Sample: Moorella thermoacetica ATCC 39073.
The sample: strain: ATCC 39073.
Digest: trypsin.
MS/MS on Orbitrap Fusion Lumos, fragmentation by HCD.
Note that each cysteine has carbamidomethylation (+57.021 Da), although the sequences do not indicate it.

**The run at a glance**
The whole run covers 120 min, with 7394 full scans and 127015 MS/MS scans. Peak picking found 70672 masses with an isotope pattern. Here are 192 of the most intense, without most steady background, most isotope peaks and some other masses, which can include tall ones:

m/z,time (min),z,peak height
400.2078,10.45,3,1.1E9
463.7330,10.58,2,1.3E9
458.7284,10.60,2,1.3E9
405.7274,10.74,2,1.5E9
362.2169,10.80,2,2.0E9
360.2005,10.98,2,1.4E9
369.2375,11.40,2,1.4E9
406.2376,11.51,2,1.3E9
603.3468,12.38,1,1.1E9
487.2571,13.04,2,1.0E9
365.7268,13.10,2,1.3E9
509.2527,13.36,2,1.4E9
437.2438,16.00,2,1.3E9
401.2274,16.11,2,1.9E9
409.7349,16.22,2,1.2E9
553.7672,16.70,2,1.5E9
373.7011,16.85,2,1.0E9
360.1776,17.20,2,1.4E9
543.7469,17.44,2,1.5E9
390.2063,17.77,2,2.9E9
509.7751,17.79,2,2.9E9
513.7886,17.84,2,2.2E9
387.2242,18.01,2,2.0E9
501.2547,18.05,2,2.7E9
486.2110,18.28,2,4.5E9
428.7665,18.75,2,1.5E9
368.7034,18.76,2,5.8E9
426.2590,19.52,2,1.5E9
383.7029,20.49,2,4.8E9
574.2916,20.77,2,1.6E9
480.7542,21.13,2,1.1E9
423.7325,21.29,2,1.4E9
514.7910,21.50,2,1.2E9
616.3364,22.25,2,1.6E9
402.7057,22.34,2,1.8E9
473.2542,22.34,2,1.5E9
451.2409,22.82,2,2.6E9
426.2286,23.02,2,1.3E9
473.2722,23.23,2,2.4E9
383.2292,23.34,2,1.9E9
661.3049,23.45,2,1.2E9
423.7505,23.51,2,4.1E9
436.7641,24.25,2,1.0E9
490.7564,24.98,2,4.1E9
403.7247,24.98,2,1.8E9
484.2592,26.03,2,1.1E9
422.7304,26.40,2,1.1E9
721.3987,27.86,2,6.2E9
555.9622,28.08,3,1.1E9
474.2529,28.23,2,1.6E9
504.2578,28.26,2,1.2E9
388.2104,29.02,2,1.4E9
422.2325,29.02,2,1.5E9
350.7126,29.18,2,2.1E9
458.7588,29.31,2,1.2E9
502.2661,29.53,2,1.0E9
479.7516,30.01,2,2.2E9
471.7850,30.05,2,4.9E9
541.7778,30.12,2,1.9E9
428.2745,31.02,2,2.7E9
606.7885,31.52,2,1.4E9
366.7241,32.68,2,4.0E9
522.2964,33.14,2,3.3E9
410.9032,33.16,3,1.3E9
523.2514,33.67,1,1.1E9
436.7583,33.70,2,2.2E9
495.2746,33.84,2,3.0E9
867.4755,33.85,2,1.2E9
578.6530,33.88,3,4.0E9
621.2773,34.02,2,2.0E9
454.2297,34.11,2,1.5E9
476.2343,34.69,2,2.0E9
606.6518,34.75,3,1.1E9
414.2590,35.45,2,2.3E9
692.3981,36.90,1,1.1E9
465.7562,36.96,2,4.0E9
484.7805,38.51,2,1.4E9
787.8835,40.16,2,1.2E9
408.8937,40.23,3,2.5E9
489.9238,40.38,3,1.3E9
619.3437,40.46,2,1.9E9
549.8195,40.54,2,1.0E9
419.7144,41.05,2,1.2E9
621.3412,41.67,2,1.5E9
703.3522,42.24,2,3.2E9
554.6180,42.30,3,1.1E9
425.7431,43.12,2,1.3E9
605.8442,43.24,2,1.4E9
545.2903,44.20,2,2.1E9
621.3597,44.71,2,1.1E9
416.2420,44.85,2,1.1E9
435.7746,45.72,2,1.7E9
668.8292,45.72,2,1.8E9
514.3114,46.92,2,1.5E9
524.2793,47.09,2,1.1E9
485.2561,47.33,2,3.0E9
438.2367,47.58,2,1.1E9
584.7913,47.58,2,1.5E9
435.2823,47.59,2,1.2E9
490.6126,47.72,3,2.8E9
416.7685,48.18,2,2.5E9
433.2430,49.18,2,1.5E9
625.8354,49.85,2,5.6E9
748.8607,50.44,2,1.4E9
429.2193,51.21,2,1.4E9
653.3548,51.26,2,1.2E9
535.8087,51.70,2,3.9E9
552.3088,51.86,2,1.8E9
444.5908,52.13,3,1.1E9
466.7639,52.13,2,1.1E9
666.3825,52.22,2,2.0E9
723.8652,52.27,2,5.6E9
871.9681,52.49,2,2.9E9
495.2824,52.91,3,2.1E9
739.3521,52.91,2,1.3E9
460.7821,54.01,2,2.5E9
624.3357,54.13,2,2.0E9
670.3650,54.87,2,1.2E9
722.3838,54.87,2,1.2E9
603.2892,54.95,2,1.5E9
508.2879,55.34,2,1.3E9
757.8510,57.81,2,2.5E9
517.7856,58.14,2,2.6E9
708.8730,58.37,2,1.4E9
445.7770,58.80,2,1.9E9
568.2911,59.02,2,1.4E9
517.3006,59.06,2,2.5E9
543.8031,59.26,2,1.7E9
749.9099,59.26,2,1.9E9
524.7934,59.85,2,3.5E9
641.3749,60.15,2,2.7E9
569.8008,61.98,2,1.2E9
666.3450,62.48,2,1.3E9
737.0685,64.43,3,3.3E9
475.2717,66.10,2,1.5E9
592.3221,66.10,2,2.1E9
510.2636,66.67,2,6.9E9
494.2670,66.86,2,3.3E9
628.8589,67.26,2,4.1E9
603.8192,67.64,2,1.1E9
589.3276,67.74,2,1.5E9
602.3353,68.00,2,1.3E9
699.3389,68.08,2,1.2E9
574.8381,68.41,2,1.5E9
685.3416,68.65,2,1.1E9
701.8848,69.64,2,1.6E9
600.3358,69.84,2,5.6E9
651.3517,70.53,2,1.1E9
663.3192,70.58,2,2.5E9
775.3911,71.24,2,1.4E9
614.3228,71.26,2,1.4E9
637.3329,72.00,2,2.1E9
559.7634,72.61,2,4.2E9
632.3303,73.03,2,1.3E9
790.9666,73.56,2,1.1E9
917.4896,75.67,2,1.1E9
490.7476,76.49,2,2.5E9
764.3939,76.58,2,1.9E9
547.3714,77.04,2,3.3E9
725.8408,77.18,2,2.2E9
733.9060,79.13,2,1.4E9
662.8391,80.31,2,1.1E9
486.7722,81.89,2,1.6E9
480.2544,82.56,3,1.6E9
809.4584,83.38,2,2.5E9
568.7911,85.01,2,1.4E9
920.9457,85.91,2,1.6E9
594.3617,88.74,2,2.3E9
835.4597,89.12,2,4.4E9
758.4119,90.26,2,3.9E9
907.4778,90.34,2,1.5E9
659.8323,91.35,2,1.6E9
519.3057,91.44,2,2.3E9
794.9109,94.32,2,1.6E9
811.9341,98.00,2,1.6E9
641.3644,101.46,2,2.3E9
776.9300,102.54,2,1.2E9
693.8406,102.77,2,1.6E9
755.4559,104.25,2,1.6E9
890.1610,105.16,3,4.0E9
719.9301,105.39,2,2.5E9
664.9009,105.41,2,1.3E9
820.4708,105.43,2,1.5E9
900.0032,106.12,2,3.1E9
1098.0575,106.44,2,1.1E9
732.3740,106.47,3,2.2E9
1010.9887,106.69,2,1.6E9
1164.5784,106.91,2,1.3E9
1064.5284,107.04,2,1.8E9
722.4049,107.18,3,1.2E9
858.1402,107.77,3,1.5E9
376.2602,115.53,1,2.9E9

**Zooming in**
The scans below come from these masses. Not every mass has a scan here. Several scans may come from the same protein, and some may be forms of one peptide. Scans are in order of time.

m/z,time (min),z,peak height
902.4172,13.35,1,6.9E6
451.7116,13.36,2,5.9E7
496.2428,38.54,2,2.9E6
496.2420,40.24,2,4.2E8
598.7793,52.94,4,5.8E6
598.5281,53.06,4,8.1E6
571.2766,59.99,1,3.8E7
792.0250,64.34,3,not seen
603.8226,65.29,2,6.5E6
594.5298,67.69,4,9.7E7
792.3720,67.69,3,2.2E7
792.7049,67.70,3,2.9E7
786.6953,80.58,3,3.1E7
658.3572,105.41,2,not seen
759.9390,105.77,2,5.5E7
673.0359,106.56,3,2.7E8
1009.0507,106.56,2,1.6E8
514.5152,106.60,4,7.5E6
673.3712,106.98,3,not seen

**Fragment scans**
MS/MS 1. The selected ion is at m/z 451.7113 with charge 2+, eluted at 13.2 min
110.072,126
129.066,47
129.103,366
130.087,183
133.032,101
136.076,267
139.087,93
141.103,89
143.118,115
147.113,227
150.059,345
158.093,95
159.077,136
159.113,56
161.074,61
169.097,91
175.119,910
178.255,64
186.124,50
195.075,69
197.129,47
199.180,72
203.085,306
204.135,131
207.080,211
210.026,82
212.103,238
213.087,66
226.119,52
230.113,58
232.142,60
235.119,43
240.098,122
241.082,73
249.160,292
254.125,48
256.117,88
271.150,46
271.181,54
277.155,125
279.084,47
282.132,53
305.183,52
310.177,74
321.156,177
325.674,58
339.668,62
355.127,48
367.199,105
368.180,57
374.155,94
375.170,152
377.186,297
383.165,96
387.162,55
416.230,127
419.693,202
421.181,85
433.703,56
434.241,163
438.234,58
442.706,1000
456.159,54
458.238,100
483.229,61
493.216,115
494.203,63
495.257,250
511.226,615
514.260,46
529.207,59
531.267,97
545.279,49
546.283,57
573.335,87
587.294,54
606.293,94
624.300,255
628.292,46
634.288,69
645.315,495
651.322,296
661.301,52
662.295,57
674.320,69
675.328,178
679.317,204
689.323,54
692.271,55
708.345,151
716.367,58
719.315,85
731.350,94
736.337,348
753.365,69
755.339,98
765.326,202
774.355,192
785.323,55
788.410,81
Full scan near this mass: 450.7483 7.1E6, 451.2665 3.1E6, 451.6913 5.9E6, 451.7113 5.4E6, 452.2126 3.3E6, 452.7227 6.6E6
Putative IDs: {"QENRPAGM": "99%"}
Interpreted peaks:
mz,ion
150.06,y1
207.08,y2
375.17,y4
531.27,y5
645.32,y6
774.36,y7
753.37,b7
377.19,b7^2
628.29,y6-17
240.10,b2-18
241.08,b2-17
355.13,b3-17
511.23,b4-17
256.12,b4-17^2
679.32,b6-17
339.67,b6-18^2
736.34,b7-17
368.18,b7-18^2
230.11,a2
442.71,precursor-18^2
226.12,internal PAG

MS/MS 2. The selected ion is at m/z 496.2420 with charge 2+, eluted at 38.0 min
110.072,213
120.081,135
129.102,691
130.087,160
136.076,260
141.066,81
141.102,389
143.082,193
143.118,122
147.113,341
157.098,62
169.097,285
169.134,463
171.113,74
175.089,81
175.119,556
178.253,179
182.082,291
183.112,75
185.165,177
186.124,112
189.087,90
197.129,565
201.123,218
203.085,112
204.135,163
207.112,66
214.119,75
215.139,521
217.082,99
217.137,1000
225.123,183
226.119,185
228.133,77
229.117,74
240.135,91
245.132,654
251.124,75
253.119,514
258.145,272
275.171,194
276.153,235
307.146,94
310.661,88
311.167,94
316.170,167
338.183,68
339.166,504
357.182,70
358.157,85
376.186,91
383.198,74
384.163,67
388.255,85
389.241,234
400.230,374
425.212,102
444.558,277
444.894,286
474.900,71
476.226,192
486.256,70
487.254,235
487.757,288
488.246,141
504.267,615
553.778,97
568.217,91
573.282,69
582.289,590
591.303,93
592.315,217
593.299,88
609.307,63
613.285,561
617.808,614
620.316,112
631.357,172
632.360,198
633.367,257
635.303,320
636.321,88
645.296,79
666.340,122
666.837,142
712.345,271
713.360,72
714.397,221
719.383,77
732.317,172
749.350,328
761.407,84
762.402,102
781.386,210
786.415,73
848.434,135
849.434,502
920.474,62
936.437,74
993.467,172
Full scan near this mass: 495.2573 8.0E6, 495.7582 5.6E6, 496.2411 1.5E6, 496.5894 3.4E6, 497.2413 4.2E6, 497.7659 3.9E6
Putative IDs: {"ELNMDLEK": "99%"}
Interpreted peaks:
mz,ion
147.11,y1
276.15,y2
389.24,y3
504.27,y4
635.30,y5
749.35,y6
357.18,b3
129.10,y1-18
130.09,y1-17
258.15,y2-18
486.26,y4-18
732.32,y6-17
225.12,b2-18
339.17,b3-18
215.14,a2

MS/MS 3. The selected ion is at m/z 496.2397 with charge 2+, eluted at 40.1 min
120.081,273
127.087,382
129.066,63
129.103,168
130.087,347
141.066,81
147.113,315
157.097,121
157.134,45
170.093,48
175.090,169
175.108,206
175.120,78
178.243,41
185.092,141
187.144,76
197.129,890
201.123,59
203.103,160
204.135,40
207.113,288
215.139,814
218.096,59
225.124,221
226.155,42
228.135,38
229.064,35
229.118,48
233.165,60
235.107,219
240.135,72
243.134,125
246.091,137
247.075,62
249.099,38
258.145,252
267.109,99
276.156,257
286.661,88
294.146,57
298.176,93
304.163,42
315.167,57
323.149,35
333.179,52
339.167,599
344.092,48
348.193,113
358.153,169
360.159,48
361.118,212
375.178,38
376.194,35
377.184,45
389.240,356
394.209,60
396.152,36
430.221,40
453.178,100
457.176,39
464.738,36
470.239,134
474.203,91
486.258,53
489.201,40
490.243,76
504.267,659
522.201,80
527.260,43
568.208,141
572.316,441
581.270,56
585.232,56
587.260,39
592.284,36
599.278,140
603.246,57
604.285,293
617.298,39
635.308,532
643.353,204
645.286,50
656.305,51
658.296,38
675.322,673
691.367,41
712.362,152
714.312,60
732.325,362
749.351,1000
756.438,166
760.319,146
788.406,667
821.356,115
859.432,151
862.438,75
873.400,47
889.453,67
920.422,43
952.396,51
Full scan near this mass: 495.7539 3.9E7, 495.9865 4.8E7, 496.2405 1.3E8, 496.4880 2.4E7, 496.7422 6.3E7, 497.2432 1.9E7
The same precursor as scan 2, but 2 min later. Recurring here: that scan's y1, y2, y3, y4, y5 and y6.
Putative IDs: {"ELNMDLEK": "90%"}
Interpreted peaks:
mz,ion
147.11,y1
276.16,y2
389.24,y3
504.27,y4
635.31,y5
749.35,y6
375.18,y6^2
862.44,y7
243.13,b2
603.25,b5
129.10,y1-18
130.09,y1-17
258.15,y2-18
486.26,y4-18
617.30,y5-18
732.33,y6-17
225.12,b2-18
339.17,b3-18
585.23,b5-18
215.14,a2
360.16,internal MDL
361.12,internal NMD
474.20,internal LNMD
489.20,internal MDLE
Looks chimeric with: TTLANWER (2+, m/z 495.75): y1 175.12, b2 203.10, y2 304.16, y3 490.24, y4 604.29, y5 675.32, y6 788.41, y7 889.45

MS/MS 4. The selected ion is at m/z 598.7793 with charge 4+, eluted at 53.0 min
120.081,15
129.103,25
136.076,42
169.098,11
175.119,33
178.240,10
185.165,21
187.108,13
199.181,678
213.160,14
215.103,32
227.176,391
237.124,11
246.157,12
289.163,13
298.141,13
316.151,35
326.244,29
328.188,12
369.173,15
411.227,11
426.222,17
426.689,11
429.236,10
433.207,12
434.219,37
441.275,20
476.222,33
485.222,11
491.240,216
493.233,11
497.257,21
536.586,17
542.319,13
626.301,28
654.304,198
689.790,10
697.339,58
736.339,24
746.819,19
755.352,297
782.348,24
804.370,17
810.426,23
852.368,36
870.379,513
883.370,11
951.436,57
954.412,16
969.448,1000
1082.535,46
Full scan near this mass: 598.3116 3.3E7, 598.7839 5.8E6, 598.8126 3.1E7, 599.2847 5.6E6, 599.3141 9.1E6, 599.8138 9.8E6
Putative IDs: {"QENRPAGM[Oxidation]AYFDNALAEAHGGR with an M+1 precursor": "90%"}
Interpreted peaks:
mz,ion
175.12,y1
289.16,y3
426.22,y4
497.26,y5
626.30,y6
697.34,y7
810.43,y8
736.34,b7-17
883.37,b8-17
954.41,b9-17
746.82,b13-18^2
120.08,F immonium
136.08,Y immonium

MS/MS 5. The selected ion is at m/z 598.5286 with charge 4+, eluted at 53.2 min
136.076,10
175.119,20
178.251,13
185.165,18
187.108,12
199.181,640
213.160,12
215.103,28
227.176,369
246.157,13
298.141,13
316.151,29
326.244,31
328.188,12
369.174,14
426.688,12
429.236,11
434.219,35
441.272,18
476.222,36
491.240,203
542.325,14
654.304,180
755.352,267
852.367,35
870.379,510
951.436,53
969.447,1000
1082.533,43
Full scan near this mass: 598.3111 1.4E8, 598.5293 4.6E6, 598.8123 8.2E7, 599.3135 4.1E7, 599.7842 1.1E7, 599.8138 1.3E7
Putative IDs: {"QENRPAGM[Oxidation]AYFDNALAEAHGGR": "60%", "other": "40%"}
Interpreted peaks:
mz,ion
175.12,y1
136.08,Y immonium
Looks chimeric with: LIVDTYGGMAR (2+, m/z 598.31): b2 227.18, y2 246.16, b3 326.24, y4 434.22, b4 441.27, y5 491.24, y6 654.30, y7 755.35, y8 870.38, y9 969.45, y10 1082.53

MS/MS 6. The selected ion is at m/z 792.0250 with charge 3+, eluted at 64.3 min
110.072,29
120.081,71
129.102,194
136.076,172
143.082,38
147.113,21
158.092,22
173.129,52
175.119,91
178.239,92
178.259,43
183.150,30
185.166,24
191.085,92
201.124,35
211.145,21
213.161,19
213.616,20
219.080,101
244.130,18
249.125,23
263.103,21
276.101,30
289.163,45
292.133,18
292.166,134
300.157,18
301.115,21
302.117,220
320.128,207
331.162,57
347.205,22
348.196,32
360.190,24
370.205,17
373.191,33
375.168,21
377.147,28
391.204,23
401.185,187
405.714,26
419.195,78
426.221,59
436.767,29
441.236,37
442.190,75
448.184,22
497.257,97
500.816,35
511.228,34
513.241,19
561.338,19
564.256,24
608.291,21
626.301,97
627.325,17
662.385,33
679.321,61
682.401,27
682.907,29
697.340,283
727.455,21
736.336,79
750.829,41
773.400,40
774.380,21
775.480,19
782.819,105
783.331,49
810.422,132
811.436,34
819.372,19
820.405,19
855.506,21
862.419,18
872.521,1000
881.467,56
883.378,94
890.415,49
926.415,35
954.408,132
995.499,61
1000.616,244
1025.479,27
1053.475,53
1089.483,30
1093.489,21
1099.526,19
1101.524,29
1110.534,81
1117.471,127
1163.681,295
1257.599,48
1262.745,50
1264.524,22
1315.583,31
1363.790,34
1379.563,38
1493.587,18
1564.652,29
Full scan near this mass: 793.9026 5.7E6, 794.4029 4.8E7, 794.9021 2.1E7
Putative IDs: {"[Gln->pyro-Glu]-QENRPAGM[Oxidation]AYFDNALAEAHGGR": "99%"}
Interpreted peaks:
mz,ion
175.12,y1
289.16,y3
426.22,y4
213.62,y4^2
497.26,y5
626.30,y6
697.34,y7
810.42,y8
405.71,y8^2
881.47,y9
441.24,y9^2
995.50,y10
1110.53,y11
1257.60,y12
511.23,b4
608.29,b5
679.32,b6
736.34,b7
883.38,b8
442.19,b8^2
954.41,b9
1117.47,b10
1264.52,b11
1379.56,b12
1493.59,b13
1564.65,b14
782.82,b14^2
158.09,y1-17
1093.49,y11-17
331.16,b6-18^2
819.37,b8-64
890.42,b9-64
1053.48,b10-64
926.42,a9
1089.48,a10
276.10,internal AGM[Oxidation]
301.12,internal DNA
377.15,internal FDN
448.18,internal FDNA
110.07,H immonium
120.08,F immonium
136.08,Y immonium

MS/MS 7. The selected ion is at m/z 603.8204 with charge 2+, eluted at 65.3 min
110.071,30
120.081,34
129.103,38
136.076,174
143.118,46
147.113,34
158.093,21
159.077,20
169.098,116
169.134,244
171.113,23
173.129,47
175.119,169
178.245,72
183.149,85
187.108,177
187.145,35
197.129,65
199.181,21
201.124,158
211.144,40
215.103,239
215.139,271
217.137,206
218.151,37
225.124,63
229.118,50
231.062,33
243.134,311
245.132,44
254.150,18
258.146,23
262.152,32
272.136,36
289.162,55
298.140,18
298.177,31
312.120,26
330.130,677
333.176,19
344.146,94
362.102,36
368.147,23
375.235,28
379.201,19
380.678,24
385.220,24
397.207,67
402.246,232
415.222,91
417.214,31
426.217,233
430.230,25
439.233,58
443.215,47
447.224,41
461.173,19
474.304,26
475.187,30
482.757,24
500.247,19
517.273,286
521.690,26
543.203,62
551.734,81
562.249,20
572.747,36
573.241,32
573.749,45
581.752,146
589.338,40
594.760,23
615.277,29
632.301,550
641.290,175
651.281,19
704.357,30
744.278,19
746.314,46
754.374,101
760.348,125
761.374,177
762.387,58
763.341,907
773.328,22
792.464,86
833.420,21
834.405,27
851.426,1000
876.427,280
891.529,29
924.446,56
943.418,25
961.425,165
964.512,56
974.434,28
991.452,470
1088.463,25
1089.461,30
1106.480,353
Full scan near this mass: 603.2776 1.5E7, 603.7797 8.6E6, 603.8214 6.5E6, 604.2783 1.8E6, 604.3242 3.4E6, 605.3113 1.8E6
Putative IDs: {"ELIPLSDTYR": "99%"}
Interpreted peaks:
mz,ion
175.12,y1
439.23,y3
641.29,y5
754.37,y6
851.43,y7
426.22,y7^2
964.51,y8
482.76,y8^2
243.13,b2
158.09,y1-17
833.42,y7-18
834.41,y7-17
417.21,y7-18^2
225.12,b2-18
215.14,a2
298.18,internal PLS
136.08,Y immonium
Looks chimeric with: VDDLMDDLNR (2+, m/z 603.28): b2 215.10, y2 289.16, b3 330.13, y3 402.25, b4 443.22, y4 517.27, y5 632.30, y6 763.34, y7 876.43, y8 991.45, y9 1106.48

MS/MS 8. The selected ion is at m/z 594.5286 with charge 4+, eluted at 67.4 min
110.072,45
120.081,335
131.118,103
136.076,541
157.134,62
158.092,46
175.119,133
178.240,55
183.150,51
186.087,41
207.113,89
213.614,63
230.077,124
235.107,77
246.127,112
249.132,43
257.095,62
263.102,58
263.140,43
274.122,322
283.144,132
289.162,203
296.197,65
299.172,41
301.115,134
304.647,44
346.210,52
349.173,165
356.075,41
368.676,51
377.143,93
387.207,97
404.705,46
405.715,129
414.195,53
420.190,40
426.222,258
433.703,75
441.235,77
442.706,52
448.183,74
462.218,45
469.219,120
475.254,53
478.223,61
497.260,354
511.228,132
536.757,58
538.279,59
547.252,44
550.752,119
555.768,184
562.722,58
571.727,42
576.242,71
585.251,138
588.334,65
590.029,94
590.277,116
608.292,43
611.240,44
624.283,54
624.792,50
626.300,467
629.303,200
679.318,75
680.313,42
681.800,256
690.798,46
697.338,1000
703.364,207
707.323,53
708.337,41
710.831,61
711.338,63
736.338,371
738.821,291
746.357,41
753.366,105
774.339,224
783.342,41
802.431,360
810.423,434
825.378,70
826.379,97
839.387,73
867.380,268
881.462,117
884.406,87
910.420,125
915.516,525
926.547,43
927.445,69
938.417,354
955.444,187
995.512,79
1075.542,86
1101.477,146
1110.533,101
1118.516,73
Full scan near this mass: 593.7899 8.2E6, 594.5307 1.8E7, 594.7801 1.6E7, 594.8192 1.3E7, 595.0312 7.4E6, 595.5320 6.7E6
Relative to scan 6, this peptide measures about 1.03 Da heavier. The peaks in common include scan 6's y6, y7, y8, y8^2, y9, y9^2, y10 and y11. Moved by the same mass, divided by the ion's charge: that scan's b8 to 884.41, b8^2 to 442.71, b9 to 955.44, b10 to 1118.52, b14^2 to 783.34.
Putative IDs: {"QENRPAGMAYFDNALAEAHGGR": "99%"}
Interpreted peaks:
mz,ion
175.12,y1
289.16,y3
426.22,y4
213.61,y4^2
497.26,y5
249.13,y5^2
626.30,y6
697.34,y7
349.17,y7^2
810.42,y8
405.72,y8^2
881.46,y9
441.24,y9^2
995.51,y10
1110.53,y11
555.77,y11^2
629.30,y12^2
710.83,y13^2
746.36,y14^2
753.37,b7
884.41,b8
442.71,b8^2
955.44,b9
478.22,b9^2
1118.52,b10
690.80,b12^2
783.34,b14^2
158.09,y1-17
608.29,y6-18
680.31,y7-17
547.25,y11-17^2
511.23,b4-17
304.65,b5-17^2
679.32,b6-17
736.34,b7-17
368.68,b7-17^2
867.38,b8-17
433.70,b8-18^2
938.42,b9-17
469.22,b9-18^2
1101.48,b10-17
550.75,b10-18^2
624.28,b11-18^2
681.80,b12-18^2
738.82,b13-18^2
774.34,b14-18^2
927.45,a9
590.03,precursor-18^4
590.28,precursor-17^4
186.09,internal NA
207.11,internal AY-28
230.08,internal DN
235.11,internal AY
263.10,internal FD
299.17,internal NAL
301.12,internal DNA
377.14,internal FDN
448.18,internal FDNA
110.07,H immonium
120.08,F immonium
136.08,Y immonium
711.34,y13^2 13C

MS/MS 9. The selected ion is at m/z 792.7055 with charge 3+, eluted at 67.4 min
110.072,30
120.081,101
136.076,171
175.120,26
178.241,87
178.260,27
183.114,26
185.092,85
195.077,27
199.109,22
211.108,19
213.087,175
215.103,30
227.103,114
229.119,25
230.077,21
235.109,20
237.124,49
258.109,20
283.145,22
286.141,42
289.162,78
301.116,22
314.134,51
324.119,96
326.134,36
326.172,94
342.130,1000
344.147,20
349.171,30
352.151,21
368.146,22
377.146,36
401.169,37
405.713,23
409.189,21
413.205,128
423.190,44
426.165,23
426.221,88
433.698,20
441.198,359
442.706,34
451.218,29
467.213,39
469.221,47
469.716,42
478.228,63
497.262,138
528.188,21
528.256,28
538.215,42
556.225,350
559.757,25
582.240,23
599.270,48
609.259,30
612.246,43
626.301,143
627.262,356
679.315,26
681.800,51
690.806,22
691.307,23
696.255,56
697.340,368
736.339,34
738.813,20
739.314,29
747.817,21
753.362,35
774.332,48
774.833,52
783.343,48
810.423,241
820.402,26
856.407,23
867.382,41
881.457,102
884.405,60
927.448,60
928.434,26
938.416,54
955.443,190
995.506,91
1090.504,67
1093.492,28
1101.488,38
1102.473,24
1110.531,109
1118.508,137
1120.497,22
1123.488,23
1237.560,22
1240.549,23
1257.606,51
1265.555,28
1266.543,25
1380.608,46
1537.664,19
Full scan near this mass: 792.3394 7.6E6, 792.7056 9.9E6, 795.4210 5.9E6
Putative IDs: {"QENRPAGMAYFDNALAEAHGGR with an M+1 precursor": "99%"}
Interpreted peaks:
mz,ion
175.12,y1
289.16,y3
426.22,y4
497.26,y5
626.30,y6
697.34,y7
349.17,y7^2
810.42,y8
405.71,y8^2
881.46,y9
995.51,y10
1110.53,y11
1257.61,y12
258.11,b2
528.26,b4
753.36,b7
884.41,b8
442.71,b8^2
955.44,b9
478.23,b9^2
1118.51,b10
559.76,b10^2
1380.61,b12
690.81,b12^2
747.82,b13^2
783.34,b14^2
409.19,y4-17
1093.49,y11-17
679.32,b6-17
736.34,b7-17
867.38,b8-17
433.70,b8-18^2
938.42,b9-17
469.22,b9-18^2
469.72,b9-17^2
1101.49,b10-17
681.80,b12-18^2
738.81,b13-18^2
739.31,b13-17^2
774.33,b14-18^2
774.83,b14-17^2
856.41,a8
927.45,a9
1090.50,a10
230.08,internal DN
235.11,internal AY
301.12,internal DNA
377.15,internal FDN
426.17,internal YFD
110.07,H immonium
120.08,F immonium
136.08,Y immonium
691.31,b12^2 13C

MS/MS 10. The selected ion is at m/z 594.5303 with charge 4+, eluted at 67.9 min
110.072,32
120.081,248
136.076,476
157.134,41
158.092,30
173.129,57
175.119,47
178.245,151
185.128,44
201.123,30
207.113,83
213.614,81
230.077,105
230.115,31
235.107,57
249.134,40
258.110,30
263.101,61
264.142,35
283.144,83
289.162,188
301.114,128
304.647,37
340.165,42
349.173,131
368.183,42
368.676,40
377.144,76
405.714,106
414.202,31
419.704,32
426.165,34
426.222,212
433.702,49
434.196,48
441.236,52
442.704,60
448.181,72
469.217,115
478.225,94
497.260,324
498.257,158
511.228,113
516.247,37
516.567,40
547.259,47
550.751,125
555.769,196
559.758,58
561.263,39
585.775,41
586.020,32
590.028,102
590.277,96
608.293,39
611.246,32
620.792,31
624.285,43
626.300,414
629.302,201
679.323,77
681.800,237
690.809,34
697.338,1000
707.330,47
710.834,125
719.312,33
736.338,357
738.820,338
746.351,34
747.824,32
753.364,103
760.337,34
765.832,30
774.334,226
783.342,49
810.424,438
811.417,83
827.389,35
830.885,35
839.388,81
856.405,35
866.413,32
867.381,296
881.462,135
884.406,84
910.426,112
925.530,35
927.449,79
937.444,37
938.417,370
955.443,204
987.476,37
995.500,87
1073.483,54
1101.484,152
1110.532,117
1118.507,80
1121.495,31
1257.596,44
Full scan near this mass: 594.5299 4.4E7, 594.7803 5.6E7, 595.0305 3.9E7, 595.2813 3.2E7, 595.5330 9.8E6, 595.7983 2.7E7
The same precursor as scan 8 and at about the same time. Recurring here: scan 8's y9, y9^2, y10, y11, y11^2, y12^2, y13^2 and y14^2.
Putative IDs: {"QENRPAGMAYFDNALAEAHGGR": "99%"}
Interpreted peaks:
mz,ion
175.12,y1
289.16,y3
426.22,y4
213.61,y4^2
497.26,y5
249.13,y5^2
626.30,y6
697.34,y7
349.17,y7^2
810.42,y8
405.71,y8^2
881.46,y9
441.24,y9^2
995.50,y10
498.26,y10^2
1110.53,y11
555.77,y11^2
1257.60,y12
629.30,y12^2
710.83,y13^2
746.35,y14^2
258.11,b2
753.36,b7
884.41,b8
442.70,b8^2
955.44,b9
478.23,b9^2
1118.51,b10
559.76,b10^2
690.81,b12^2
747.82,b13^2
783.34,b14^2
158.09,y1-17
608.29,y6-18
547.26,y11-17^2
620.79,y12-17^2
511.23,b4-17
304.65,b5-17^2
679.32,b6-17
340.17,b6-17^2
736.34,b7-17
368.18,b7-18^2
368.68,b7-17^2
867.38,b8-17
433.70,b8-18^2
434.20,b8-17^2
938.42,b9-17
469.22,b9-18^2
1101.48,b10-17
550.75,b10-18^2
624.29,b11-18^2
681.80,b12-18^2
738.82,b13-18^2
774.33,b14-18^2
830.89,b15-18^2
230.12,a2
856.41,a8
927.45,a9
590.03,precursor-18^4
590.28,precursor-17^4
157.13,internal AL-28
185.13,internal AL
207.11,internal AY-28
230.08,internal DN
235.11,internal AY
263.10,internal FD
301.11,internal DNA
377.14,internal FDN
414.20,internal DNAL
426.17,internal YFD
448.18,internal FDNA
110.07,H immonium
120.08,F immonium
136.08,Y immonium

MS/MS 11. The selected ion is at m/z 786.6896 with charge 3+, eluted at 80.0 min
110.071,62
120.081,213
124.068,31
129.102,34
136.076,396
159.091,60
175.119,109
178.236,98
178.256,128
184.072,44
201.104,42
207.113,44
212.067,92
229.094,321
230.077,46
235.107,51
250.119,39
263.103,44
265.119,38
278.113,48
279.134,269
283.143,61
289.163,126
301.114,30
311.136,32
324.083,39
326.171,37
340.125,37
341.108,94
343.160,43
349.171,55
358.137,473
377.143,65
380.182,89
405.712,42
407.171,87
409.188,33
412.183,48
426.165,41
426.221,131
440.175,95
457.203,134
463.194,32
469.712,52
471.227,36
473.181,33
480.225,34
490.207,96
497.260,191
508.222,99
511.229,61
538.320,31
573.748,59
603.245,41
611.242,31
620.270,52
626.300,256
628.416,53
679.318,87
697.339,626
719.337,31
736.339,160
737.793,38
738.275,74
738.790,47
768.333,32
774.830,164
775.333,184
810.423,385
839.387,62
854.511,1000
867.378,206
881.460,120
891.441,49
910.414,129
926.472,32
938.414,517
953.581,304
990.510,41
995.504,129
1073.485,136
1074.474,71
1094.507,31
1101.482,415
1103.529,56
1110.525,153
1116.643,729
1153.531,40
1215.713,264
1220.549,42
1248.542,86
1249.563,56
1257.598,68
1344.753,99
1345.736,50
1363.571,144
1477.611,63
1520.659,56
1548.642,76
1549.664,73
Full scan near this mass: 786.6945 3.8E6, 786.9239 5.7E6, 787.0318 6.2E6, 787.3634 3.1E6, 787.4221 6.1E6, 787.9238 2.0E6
Compared with scan 6, the neutral mass is about 16.01 Da lighter. The peaks in common include scan 6's y6, y7, y8, y8^2, y9, y10, y11 and y12. Moved by the same mass: that scan's b8 to 867.38, b9 to 938.41, b10 to 1101.48, b11 to 1248.54, b12 to 1363.57.
Putative IDs: {"[Gln->pyro-Glu]-QENRPAGMAYFDNALAEAHGGR": "90%"}
Interpreted peaks:
mz,ion
175.12,y1
289.16,y3
426.22,y4
497.26,y5
626.30,y6
697.34,y7
349.17,y7^2
810.42,y8
405.71,y8^2
881.46,y9
995.50,y10
1110.53,y11
1257.60,y12
511.23,b4
679.32,b6
736.34,b7
867.38,b8
938.41,b9
469.71,b9^2
1101.48,b10
1248.54,b11
1363.57,b12
1477.61,b13
1548.64,b14
774.83,b14^2
480.23,y5-17
839.39,a8
1073.49,a10
1220.55,a11
1520.66,a14
207.11,internal AY-28
230.08,internal DN
235.11,internal AY
263.10,internal FD
301.11,internal DNA
426.17,internal YFD
110.07,H immonium
120.08,F immonium
136.08,Y immonium
775.33,b14^2 13C
Looks chimeric with: NNEVYVPEVLVAAR (2+, m/z 786.92): b2 229.09, b3 358.14, b4 457.20, b5 620.27, y6 628.42, b6 719.34, y8 854.51, y9 953.58, y10 1116.64, y11 1215.71, y12 1344.75

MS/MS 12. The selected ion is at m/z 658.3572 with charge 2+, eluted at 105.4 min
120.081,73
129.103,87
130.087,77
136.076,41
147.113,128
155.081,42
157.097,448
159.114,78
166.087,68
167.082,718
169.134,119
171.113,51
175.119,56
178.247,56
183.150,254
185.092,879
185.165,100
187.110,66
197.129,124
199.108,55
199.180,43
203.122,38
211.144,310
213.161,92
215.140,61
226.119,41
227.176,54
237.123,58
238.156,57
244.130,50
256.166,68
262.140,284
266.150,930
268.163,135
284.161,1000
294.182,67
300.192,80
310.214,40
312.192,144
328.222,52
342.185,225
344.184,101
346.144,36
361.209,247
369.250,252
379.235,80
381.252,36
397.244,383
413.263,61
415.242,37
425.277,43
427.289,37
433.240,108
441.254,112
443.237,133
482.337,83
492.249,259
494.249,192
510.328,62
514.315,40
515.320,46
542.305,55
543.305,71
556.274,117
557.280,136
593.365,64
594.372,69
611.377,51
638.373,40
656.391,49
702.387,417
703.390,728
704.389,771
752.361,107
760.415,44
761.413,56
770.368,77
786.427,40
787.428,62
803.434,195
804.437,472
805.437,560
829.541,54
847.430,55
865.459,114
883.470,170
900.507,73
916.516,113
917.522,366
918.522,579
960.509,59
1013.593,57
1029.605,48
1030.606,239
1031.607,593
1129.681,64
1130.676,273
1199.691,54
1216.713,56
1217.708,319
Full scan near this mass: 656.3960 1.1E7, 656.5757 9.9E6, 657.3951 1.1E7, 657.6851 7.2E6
Putative IDs: no peptide assigned

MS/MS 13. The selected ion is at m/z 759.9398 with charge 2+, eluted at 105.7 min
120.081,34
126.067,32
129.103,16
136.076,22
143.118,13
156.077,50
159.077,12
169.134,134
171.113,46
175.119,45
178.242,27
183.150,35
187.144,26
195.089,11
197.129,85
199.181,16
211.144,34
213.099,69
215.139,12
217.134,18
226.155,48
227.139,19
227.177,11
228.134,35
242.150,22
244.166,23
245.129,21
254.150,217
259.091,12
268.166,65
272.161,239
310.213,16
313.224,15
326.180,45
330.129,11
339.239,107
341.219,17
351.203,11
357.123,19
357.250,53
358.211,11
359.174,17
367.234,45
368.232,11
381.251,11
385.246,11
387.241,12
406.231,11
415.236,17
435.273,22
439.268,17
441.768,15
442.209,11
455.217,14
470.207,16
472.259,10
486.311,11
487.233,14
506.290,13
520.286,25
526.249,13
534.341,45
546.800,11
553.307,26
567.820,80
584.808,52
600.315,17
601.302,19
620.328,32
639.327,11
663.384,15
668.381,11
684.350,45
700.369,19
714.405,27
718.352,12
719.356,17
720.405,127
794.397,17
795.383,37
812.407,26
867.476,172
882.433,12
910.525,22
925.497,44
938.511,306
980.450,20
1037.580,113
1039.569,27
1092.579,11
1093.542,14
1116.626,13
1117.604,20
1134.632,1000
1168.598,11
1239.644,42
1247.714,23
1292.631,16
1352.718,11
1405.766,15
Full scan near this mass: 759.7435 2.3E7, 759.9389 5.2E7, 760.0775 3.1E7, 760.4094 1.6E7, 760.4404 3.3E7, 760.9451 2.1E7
Putative IDs: {"LGTLPVAFGEVFLR": "99%"}
Interpreted peaks:
mz,ion
175.12,y1
435.27,y3
534.34,y4
663.38,y5
720.41,y6
867.48,y7
938.51,y8
1037.58,y9
1134.63,y10
567.82,y10^2
1247.71,y11
171.11,b2
272.16,b3
385.25,b4
1116.63,y10-18
1117.60,y10-17
254.15,b3-18
367.23,b4-18
143.12,a2
244.17,a3
357.25,a4
159.08,internal GT
169.13,internal PV-28
183.15,internal LP-28
187.14,internal TL-28
197.13,internal PV
211.14,internal LP
215.14,internal TL
268.17,internal PVA
310.21,internal LPV
381.25,internal LPVA
415.24,internal PVAF
472.26,internal PVAFG
601.30,internal PVAFGE
120.08,F immonium

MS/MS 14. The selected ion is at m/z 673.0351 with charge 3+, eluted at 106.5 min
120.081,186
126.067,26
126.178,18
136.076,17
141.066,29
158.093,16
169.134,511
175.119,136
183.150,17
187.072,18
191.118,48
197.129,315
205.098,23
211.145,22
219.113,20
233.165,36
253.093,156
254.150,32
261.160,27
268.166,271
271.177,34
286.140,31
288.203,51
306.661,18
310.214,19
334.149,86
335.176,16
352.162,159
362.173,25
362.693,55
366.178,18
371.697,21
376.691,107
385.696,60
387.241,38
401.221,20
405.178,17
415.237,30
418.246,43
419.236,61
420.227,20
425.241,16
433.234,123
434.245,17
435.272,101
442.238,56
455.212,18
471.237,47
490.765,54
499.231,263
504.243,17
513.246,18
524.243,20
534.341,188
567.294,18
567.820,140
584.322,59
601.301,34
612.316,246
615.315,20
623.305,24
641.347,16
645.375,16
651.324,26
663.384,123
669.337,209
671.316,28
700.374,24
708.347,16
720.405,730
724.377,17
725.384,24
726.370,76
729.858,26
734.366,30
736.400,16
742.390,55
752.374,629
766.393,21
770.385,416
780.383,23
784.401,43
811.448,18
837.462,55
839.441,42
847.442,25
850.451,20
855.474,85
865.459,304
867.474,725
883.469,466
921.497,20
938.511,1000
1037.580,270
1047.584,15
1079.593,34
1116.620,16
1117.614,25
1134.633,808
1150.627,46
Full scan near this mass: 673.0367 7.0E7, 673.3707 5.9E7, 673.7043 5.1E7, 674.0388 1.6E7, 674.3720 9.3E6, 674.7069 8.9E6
Relative to scan 13, this peptide measures about 498.22 Da heavier. Shared peaks include that scan's y4, y5, y6, y7, y8, y9, y10 and y10^2. Moved by the same mass: scan 13's b2 to 669.34 (b6 here), b3 to 770.39 (b7 here), b4 to 883.47 (b8 here).
Putative IDs: {"HDVFLGTLPVAFGEVFLR": "99%"}
Interpreted peaks:
mz,ion
175.12,y1
288.20,y2
435.27,y3
534.34,y4
663.38,y5
720.41,y6
867.47,y7
434.25,y7^2
938.51,y8
1037.58,y9
1134.63,y10
567.82,y10^2
253.09,b2
352.16,b3
499.23,b4
612.32,b5
306.66,b5^2
669.34,b6
770.39,b7
385.70,b7^2
883.47,b8
442.24,b8^2
490.77,b9^2
1079.59,b10
1150.63,b11
742.39,b14^2
865.46,b16^2
158.09,y1-17
271.18,y2-17
418.25,y3-17
645.38,y5-18
850.45,y7-17
1116.62,y10-18
1117.61,y10-17
334.15,b3-18
651.32,b6-18
752.37,b7-18
376.69,b7-18^2
433.23,b8-18^2
471.24,a4
584.32,a5
855.47,a8
169.13,internal PV-28
183.15,internal LP-28
187.07,internal GE
191.12,internal AF-28
197.13,internal PV
205.10,internal FG
211.15,internal LP
219.11,internal AF
233.17,internal FL-28
261.16,internal FL
268.17,internal PVA
286.14,internal GEV
310.21,internal LPV
362.17,internal DVF
405.18,internal AFGE
415.24,internal PVAF
601.30,internal PVAFGE
120.08,F immonium

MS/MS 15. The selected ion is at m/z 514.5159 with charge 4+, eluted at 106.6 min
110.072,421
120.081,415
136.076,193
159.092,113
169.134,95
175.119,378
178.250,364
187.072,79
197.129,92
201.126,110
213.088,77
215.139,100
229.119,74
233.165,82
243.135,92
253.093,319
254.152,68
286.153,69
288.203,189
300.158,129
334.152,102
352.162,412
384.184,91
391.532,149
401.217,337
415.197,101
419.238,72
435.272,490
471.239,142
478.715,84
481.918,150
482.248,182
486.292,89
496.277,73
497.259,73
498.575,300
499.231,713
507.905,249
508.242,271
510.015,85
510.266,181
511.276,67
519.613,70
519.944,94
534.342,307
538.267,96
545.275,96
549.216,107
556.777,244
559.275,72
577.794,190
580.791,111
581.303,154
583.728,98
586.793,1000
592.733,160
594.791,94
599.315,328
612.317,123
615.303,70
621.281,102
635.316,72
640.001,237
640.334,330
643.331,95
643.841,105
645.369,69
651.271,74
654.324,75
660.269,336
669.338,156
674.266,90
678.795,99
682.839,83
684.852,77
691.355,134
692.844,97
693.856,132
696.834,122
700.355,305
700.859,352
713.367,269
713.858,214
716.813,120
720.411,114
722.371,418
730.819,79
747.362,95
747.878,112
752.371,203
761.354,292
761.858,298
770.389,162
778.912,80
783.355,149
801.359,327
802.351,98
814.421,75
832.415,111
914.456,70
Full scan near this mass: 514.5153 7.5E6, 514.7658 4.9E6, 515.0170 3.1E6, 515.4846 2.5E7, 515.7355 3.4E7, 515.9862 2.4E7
Putative IDs: no peptide assigned

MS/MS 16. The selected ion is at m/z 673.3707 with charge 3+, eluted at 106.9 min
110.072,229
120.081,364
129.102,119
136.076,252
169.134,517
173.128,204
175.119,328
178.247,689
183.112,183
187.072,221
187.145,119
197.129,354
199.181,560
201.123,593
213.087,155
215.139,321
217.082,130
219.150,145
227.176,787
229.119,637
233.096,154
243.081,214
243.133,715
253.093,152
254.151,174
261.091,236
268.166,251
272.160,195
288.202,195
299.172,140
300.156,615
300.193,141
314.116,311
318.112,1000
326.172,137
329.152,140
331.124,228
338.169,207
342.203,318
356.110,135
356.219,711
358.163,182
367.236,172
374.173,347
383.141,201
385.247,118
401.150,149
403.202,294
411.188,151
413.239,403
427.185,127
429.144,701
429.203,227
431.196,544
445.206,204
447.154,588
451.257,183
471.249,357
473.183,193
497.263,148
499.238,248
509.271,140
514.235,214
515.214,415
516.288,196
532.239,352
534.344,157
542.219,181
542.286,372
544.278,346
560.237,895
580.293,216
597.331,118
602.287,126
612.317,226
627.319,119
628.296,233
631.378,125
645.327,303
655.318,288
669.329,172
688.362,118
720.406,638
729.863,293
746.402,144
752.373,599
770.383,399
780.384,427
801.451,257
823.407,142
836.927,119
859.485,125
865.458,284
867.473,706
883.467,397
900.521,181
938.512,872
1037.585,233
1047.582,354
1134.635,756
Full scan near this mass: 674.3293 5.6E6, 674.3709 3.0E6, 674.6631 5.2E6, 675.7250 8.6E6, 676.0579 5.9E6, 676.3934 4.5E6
Putative IDs: {"HDVFLGTLPVAFGEVFLR with an M+1 precursor": "99%"}
Interpreted peaks:
mz,ion
175.12,y1
288.20,y2
534.34,y4
720.41,y6
867.47,y7
938.51,y8
1037.59,y9
1134.64,y10
253.09,b2
499.24,b4
612.32,b5
669.33,b6
770.38,b7
883.47,b8
865.46,b16^2
326.17,b6-18^2
752.37,b7-18
254.15,internal LGT-18
268.17,internal PVA
272.16,internal LGT
385.25,internal LGTL
110.07,H immonium
120.08,F immonium

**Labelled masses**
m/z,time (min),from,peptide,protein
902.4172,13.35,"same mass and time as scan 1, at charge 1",QENRPAGM,"2-hydroxyglutaryl-CoA dehydratase, D-component (Q2RIK8)"
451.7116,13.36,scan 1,QENRPAGM,"2-hydroxyglutaryl-CoA dehydratase, D-component (Q2RIK8)"
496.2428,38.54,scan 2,ELNMDLEK,"2-hydroxyglutaryl-CoA dehydratase, D-component (Q2RIK8)"
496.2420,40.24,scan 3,ELNMDLEK,"2-hydroxyglutaryl-CoA dehydratase, D-component (Q2RIK8)"
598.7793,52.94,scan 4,QENRPAGM[Oxidation]AYFDNALAEAHGGR with an M+1 precursor,"2-hydroxyglutaryl-CoA dehydratase, D-component (Q2RIK8)"
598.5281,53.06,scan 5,QENRPAGM[Oxidation]AYFDNALAEAHGGR (uncertain),"2-hydroxyglutaryl-CoA dehydratase, D-component (Q2RIK8), if the peptide is right"
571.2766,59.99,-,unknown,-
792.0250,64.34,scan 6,[Gln->pyro-Glu]-QENRPAGM[Oxidation]AYFDNALAEAHGGR,"2-hydroxyglutaryl-CoA dehydratase, D-component (Q2RIK8)"
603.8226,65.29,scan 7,ELIPLSDTYR,"2-hydroxyglutaryl-CoA dehydratase, D-component (Q2RIK8)"
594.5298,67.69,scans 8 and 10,QENRPAGMAYFDNALAEAHGGR,"2-hydroxyglutaryl-CoA dehydratase, D-component (Q2RIK8)"
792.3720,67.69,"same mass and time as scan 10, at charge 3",QENRPAGMAYFDNALAEAHGGR,"2-hydroxyglutaryl-CoA dehydratase, D-component (Q2RIK8)"
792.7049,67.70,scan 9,QENRPAGMAYFDNALAEAHGGR with an M+1 precursor,"2-hydroxyglutaryl-CoA dehydratase, D-component (Q2RIK8)"
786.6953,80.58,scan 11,[Gln->pyro-Glu]-QENRPAGMAYFDNALAEAHGGR,"2-hydroxyglutaryl-CoA dehydratase, D-component (Q2RIK8)"
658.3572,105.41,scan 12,unknown,-
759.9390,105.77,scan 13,LGTLPVAFGEVFLR,"2-hydroxyglutaryl-CoA dehydratase, D-component (Q2RIK8)"
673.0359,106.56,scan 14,HDVFLGTLPVAFGEVFLR,"2-hydroxyglutaryl-CoA dehydratase, D-component (Q2RIK8)"
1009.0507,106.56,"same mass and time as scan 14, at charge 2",HDVFLGTLPVAFGEVFLR,"2-hydroxyglutaryl-CoA dehydratase, D-component (Q2RIK8)"
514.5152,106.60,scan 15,unknown,-
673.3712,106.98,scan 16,HDVFLGTLPVAFGEVFLR with an M+1 precursor,"2-hydroxyglutaryl-CoA dehydratase, D-component (Q2RIK8)"

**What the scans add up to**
- Scans 1, 2, 3, 4, 6, 7, 8, 9, 10, 11, 13, 14 and 16: 6 peptides of 2-hydroxyglutaryl-CoA dehydratase, D-component (Moth_1418, Q2RIK8). These scans cover residues 8-17 and 22-69 of its 436 residues. Scan 5 may belong here too.